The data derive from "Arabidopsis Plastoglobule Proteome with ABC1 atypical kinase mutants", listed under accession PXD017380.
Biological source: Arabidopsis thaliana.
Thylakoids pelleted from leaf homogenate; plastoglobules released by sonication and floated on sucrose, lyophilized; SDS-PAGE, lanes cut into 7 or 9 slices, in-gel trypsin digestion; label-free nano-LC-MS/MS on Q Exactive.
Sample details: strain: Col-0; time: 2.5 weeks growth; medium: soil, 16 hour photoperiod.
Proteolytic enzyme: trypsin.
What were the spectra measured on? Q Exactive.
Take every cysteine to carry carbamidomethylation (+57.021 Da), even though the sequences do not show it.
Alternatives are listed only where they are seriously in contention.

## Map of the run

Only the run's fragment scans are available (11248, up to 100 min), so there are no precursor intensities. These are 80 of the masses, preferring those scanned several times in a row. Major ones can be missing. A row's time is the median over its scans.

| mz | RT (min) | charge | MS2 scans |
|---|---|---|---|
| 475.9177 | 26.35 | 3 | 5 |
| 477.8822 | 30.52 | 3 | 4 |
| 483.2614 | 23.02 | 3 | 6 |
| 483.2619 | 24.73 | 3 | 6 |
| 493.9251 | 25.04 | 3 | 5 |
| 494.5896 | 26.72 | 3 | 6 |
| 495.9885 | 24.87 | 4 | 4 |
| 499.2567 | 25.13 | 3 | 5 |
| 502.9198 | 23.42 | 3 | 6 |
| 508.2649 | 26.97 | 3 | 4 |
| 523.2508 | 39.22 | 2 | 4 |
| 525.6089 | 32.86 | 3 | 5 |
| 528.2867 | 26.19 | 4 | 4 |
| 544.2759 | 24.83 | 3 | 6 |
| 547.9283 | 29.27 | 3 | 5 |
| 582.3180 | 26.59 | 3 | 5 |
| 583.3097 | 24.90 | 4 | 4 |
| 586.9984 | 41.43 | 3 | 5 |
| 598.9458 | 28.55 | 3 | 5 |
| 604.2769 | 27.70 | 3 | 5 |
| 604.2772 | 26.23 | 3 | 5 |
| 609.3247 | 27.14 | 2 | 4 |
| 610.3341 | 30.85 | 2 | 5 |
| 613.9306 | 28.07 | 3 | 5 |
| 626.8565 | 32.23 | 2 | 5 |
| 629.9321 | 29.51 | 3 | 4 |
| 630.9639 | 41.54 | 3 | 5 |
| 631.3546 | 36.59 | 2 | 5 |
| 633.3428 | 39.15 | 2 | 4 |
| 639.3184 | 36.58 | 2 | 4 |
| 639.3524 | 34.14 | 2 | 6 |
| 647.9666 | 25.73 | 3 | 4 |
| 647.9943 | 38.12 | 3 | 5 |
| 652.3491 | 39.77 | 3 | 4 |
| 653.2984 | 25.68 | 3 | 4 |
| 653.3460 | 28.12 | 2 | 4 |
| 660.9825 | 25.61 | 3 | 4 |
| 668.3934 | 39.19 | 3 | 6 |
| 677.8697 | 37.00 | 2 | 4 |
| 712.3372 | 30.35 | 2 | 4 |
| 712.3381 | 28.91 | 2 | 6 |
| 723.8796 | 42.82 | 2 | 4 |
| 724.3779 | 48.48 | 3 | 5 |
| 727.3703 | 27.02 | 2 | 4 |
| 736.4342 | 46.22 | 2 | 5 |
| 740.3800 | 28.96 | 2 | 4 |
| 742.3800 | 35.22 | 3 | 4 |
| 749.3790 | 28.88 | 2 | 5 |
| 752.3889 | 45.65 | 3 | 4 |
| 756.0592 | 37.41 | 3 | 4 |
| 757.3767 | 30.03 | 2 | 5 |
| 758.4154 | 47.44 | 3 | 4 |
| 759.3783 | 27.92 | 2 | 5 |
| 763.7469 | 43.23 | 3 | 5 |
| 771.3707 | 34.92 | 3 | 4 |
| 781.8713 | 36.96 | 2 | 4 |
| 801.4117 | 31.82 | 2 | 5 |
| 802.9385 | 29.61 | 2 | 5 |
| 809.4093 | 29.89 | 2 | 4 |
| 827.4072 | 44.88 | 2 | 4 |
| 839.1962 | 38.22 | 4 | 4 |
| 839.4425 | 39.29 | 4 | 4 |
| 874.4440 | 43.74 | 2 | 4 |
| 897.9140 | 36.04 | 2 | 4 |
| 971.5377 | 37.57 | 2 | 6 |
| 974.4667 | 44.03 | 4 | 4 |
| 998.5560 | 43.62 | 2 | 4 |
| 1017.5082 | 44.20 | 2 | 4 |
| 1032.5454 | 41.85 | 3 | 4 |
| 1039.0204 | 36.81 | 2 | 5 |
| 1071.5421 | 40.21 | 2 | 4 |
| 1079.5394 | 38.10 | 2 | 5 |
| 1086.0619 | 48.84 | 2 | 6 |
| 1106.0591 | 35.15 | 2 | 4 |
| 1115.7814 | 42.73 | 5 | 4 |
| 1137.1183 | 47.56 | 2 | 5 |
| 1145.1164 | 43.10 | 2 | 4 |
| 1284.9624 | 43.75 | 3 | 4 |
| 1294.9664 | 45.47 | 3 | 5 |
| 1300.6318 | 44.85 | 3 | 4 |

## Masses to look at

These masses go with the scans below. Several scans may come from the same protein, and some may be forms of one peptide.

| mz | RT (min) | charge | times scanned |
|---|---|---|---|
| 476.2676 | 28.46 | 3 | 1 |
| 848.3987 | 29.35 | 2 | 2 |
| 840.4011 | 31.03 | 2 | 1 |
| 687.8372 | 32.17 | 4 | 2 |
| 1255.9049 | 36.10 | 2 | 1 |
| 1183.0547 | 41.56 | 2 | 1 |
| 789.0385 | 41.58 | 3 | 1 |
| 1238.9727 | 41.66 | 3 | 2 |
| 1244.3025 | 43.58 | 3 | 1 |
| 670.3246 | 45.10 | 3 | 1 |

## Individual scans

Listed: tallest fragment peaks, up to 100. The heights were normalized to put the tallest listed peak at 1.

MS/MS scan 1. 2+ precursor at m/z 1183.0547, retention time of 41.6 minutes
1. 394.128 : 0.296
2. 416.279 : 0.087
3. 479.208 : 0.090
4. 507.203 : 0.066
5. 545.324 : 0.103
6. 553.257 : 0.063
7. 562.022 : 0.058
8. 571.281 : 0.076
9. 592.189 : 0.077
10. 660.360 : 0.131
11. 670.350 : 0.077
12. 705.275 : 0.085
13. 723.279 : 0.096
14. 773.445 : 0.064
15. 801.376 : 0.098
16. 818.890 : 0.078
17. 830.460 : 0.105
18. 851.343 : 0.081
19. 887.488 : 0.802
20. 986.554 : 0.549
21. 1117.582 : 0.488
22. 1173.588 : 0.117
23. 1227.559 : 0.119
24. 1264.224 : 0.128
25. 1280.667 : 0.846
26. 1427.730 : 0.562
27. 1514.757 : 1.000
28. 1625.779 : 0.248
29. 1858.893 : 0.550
First choice: YDDLSEQSFYMVGGIDEVVAK (almost certain)
Peaks accounted for: b3 394.128 | y4 416.279 | b4 507.203 | y5 545.324 | y6 660.360 | b6-H2O 705.275 | b6 723.279 | y7 773.445 | y8 830.460 | b7 851.343 | y9 887.488 | y10 986.554 | y11 1117.582 | y12 1280.667 | y13 1427.730 | y14 1514.757 | y15-NH3 1625.779 | y17 1858.893

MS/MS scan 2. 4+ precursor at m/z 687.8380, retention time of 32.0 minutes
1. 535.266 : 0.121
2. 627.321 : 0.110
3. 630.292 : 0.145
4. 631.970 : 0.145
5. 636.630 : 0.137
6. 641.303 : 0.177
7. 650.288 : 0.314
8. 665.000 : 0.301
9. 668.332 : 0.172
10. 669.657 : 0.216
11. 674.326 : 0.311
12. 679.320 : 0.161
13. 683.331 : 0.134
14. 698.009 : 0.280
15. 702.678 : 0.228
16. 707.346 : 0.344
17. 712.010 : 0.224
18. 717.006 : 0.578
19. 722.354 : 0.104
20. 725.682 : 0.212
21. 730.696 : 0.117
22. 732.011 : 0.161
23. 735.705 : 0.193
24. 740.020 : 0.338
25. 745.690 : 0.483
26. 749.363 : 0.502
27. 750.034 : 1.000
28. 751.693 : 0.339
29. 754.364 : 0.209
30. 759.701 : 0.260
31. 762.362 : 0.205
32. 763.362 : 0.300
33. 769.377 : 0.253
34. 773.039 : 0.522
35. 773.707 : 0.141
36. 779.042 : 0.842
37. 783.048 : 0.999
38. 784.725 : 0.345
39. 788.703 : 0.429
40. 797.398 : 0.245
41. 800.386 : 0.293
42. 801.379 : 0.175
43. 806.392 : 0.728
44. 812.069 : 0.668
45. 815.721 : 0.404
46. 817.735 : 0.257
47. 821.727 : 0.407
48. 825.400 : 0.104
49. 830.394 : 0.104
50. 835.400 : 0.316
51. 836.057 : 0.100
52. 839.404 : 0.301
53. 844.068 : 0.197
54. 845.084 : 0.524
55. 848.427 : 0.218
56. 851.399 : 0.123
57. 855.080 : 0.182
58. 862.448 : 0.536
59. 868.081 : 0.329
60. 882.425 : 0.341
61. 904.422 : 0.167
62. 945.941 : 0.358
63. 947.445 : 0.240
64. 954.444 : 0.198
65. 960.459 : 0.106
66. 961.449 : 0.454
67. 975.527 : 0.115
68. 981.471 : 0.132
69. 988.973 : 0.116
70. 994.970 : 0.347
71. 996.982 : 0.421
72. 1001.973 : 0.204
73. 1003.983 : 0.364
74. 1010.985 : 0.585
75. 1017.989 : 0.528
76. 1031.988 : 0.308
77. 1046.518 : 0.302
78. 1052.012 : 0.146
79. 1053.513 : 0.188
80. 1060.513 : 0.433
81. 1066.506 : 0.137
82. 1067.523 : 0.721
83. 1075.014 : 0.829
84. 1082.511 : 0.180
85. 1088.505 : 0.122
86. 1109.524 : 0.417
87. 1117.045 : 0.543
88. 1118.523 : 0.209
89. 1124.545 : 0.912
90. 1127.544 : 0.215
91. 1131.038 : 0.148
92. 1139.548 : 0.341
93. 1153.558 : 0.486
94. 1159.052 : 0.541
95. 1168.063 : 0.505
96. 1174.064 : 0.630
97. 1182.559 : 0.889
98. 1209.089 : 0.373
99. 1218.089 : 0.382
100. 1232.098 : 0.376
First choice: none found

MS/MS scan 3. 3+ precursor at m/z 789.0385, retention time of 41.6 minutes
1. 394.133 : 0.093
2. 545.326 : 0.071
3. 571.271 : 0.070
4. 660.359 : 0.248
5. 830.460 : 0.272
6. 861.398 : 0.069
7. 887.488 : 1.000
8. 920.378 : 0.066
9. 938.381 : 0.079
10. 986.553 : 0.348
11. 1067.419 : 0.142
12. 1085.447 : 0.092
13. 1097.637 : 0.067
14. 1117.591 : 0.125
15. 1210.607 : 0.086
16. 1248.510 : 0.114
The same neutral mass as scan 1, in a different charge state and at about the same time. Shared peaks include that scan's y5, y6, y8, y9, y10 and y11.
First choice: YDDLSEQSFYMVGGIDEVVAK (highly likely)
Peaks accounted for: y5 545.326 | y6 660.359 | y8 830.460 | y9 887.488 | b8-H2O 920.378 | b8 938.381 | y10 986.553 | b9 1085.447 | y11 1117.591 | b10 1248.510

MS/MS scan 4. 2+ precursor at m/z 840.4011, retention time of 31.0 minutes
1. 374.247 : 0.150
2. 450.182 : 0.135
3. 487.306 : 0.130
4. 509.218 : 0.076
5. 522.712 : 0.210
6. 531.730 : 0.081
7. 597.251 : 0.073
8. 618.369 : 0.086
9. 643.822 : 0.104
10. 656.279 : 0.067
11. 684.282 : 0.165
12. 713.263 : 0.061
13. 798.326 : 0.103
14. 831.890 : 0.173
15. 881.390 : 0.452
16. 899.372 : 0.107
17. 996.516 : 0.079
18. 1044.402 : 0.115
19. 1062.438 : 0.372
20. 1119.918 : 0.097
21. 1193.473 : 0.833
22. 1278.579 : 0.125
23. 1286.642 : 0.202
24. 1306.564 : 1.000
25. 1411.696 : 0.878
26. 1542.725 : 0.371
First choice: HMDGSGVNTYMLINK (almost certain)
Peaks accounted for: y3 374.247 | b10-H2O++ 522.712 | y5 618.369 | b7 684.282 | b8 798.326 | precursor-NH3++ 831.890 | b9 899.372 | y8 996.516 | b10 1062.438 | b11 1193.473 | b12 1306.564 | y13 1411.696 | y14 1542.725

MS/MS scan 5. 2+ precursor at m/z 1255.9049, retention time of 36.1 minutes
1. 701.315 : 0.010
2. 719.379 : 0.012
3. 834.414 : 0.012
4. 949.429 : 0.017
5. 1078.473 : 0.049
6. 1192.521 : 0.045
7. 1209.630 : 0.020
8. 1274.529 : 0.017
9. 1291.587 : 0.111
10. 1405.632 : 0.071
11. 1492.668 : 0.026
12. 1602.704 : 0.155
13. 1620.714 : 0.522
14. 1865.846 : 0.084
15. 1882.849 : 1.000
First choice: no confident match

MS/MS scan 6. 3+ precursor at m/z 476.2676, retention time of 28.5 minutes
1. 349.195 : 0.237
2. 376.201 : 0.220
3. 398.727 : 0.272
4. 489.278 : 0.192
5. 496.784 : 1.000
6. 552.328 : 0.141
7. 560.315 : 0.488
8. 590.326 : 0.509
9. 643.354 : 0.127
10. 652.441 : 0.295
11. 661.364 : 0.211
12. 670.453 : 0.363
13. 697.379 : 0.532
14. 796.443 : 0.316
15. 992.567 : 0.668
First choice: YGTIPVVHGTGGLR (highly likely)
Peaks accounted for: y7++ 349.195 | y8++ 398.727 | y10++ 496.784 | y6 560.315 | y7 697.379 | y8 796.443 | y10 992.567

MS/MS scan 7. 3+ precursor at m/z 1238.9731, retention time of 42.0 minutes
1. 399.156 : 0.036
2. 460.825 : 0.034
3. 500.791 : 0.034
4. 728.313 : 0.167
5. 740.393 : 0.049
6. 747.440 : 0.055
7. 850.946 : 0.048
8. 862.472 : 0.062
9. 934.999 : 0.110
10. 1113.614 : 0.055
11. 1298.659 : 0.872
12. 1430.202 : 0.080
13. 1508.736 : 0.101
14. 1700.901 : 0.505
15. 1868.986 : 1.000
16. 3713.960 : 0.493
First choice: GSITSIQAVYVPADDLTDPAPATTFAHLDATTVLSR (about even) or GSITSVQAIYVPADDLTDPAPATTFAHLDATTVLSR (less likely)
Another sequence also explains some of the peaks.
Peaks accounted for (top candidate): b8-H2O 740.393 | y7 747.440 | y16++ 850.946 | y8 862.472 | y18++ 934.999 | y25++ 1298.659 | y16 1700.901 | y18 1868.986

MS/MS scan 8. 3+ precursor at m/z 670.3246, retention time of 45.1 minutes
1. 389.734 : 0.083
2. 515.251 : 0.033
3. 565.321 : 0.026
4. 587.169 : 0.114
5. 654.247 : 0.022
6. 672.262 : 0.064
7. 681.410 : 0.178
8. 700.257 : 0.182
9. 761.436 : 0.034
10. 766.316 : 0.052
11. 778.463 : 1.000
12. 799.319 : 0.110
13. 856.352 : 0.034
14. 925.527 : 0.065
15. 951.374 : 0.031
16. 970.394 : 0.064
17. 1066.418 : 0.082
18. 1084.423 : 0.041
First choice: EGNFDLVGNNFPVFFIR with an aluminium ion in place of three protons (+23.958 Da); the site is not settled (highly likely)
Peaks accounted for: y6++ 389.734 | y4-NH3 565.321 | b5 587.169 | a6 672.262 | y5 681.410 | b6 700.257 | y6-NH3 761.436 | y6 778.463 | b7 799.319 | b8 856.352 | y7 925.527 | b9 970.394 | b10-H2O 1066.418 | b10 1084.423

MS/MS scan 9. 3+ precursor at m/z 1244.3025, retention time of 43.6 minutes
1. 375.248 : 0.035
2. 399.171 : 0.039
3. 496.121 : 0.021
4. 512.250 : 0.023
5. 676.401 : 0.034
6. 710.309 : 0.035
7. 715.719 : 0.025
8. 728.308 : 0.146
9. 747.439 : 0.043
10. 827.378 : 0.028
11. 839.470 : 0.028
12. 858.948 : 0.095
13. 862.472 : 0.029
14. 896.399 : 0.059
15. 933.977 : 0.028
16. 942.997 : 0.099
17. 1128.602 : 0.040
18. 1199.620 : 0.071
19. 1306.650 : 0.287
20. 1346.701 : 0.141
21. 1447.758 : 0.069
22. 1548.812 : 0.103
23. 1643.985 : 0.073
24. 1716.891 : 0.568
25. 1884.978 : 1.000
First choice: GSITSVQAIYVPADDLTDPAPATTFAH(+15.99)LDATTVLSR (about even)
Peaks accounted for: y6 676.401 | y7 747.439 | b9-H2O 839.470 | y16++ 858.948 | y8 862.472 | y18-H2O++ 933.977 | y18++ 942.997 | y10 1128.602 | y11 1199.620 | y25++ 1306.650 | y12 1346.701 | y13 1447.758 | y14 1548.812 | y16 1716.891 | y18 1884.978

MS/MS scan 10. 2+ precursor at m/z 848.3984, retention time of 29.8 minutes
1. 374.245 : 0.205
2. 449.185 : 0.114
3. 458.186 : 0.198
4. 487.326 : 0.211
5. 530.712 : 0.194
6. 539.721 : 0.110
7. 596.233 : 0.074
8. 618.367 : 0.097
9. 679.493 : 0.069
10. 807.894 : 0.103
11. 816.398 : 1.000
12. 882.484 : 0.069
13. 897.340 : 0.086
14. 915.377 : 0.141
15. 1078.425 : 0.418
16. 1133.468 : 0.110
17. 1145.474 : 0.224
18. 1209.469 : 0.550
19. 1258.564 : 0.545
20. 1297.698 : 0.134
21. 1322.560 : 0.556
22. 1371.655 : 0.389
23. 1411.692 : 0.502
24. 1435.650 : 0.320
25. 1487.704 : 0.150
Against scan 4, this peptide measures about 15.99 Da heavier. The peaks in common include scan 4's y3, y5 and y13. Shifted by that mass: that scan's b9 to 915.377, b10 to 1078.425, b11 to 1209.469, b12 to 1322.560.
First choice: HM(+15.99)DGSGVNTYMLINK (almost certain)
Peaks accounted for: y3 374.245 | b9-H2O++ 449.185 | b9++ 458.186 | y4 487.326 | b10-H2O++ 530.712 | b10++ 539.721 | b11-H2O++ 596.233 | y5 618.367 | precursor-CH4SO++ 816.398 | y7 882.484 | b9-H2O 897.340 | b9 915.377 | b10 1078.425 | b11-CH4SO 1145.474 | b11 1209.469 | b12-CH4SO 1258.564 | b12 1322.560 | y13 1411.692 | b13 1435.650

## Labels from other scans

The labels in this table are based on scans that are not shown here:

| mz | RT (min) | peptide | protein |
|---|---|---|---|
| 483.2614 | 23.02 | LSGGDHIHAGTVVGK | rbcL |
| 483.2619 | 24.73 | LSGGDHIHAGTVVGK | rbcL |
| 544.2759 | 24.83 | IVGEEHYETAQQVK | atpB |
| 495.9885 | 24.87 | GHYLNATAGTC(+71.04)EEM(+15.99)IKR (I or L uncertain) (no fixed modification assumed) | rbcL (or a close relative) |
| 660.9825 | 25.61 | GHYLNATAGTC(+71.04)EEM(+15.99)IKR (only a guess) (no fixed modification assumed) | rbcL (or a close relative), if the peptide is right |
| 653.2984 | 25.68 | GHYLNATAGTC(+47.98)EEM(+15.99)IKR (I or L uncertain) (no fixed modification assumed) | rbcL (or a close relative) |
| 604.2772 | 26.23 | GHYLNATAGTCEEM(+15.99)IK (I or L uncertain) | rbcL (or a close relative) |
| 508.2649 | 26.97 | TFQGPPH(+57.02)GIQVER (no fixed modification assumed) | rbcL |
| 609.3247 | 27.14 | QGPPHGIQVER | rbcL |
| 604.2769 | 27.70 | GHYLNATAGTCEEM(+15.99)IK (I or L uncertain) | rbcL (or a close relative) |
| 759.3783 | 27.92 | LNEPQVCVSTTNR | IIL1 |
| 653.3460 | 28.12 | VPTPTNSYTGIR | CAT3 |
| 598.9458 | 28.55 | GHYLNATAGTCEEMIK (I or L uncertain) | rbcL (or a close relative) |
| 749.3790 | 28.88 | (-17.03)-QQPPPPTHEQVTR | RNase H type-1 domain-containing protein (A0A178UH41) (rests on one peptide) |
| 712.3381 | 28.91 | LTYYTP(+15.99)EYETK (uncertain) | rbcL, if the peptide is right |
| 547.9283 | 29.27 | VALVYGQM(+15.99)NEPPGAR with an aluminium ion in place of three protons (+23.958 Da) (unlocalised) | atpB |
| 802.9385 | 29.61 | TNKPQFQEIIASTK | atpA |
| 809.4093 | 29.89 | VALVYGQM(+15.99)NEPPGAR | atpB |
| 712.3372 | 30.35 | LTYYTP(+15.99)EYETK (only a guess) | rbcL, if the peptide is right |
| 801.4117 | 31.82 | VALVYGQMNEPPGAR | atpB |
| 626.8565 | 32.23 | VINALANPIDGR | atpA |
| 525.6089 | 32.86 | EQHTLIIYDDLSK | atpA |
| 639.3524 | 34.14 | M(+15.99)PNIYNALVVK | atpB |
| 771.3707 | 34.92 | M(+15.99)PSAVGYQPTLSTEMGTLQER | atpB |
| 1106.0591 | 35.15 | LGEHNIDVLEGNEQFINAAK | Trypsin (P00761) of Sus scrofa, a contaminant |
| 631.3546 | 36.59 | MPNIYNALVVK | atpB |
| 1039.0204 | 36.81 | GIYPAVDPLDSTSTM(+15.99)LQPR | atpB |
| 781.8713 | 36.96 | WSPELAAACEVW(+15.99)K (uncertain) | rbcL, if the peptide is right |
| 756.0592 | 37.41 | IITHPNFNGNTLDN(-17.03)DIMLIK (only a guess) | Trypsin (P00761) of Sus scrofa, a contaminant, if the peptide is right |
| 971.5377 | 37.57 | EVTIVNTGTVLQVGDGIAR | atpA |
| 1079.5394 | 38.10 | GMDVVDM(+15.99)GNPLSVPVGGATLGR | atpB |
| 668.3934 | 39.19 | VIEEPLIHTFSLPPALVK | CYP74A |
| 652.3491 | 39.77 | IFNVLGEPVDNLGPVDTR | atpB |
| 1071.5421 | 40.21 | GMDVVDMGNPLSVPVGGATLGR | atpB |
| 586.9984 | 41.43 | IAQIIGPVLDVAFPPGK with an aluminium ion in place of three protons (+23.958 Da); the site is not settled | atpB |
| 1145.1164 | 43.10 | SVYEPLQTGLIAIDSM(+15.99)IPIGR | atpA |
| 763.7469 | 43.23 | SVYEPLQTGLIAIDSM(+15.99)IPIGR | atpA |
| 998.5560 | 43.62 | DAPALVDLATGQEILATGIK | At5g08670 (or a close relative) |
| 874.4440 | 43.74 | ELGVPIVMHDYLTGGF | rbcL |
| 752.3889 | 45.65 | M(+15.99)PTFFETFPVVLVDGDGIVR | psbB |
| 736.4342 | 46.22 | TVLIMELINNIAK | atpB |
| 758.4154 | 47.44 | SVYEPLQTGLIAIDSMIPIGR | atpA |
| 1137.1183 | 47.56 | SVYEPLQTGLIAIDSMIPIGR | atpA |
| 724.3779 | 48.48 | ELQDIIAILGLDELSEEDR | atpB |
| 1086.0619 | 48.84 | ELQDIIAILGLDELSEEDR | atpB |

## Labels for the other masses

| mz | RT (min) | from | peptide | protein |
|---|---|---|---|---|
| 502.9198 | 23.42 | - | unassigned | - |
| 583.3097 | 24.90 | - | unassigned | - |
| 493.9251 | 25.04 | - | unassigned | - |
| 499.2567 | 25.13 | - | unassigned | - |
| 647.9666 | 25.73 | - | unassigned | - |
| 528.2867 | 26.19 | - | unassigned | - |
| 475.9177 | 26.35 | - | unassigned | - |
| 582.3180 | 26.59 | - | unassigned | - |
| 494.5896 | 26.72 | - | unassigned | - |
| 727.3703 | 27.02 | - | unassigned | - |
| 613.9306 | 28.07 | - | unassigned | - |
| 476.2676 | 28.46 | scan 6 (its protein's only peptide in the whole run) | YGTIPVVHGTGGLR | SS1 (rests on one peptide) |
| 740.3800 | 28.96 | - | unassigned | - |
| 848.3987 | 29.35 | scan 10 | HM(+15.99)DGSGVNTYMLINK | CAT2 |
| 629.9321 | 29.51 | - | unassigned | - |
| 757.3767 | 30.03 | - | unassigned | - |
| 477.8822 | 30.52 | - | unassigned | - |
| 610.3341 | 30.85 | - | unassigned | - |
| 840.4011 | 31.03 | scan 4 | HMDGSGVNTYMLINK | CAT2 |
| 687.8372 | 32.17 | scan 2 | unassigned | - |
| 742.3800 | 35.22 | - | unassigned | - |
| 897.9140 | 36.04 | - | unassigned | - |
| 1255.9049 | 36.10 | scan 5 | unassigned | - |
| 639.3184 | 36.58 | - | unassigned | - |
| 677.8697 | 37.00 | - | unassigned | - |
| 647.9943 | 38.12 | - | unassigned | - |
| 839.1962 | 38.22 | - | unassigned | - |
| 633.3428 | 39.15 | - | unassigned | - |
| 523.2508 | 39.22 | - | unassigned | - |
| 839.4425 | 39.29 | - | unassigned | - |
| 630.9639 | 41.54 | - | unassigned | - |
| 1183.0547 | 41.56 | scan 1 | YDDLSEQSFYMVGGIDEVVAK | At5g08670 (or a close relative) |
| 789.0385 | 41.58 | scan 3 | YDDLSEQSFYMVGGIDEVVAK | At5g08670 (or a close relative) |
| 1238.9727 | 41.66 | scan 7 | GSITSIQAVYVPADDLTDPAPATTFAHLDATTVLSR (uncertain) | atpB, if the peptide is right |
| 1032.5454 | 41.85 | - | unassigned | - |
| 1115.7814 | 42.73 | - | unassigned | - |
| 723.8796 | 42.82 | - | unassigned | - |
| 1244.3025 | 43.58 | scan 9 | GSITSVQAIYVPADDLTDPAPATTFAH(+15.99)LDATTVLSR (only a guess) | At5g08670 (or a close relative), if the peptide is right |
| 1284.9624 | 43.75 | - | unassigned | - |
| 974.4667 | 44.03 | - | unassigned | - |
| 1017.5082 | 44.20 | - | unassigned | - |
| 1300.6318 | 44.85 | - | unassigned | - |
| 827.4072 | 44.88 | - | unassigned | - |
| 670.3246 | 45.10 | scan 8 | EGNFDLVGNNFPVFFIR plus an aluminium ion in place of three protons (+23.958 Da), site not determined | CAT2 |
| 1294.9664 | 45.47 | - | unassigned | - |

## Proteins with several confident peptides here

- Scans 4, 8 and 10: 2 peptides of Catalase-2 (CAT2, P25819). These scans cover residues 130-146 and 201-215 of its 492 residues.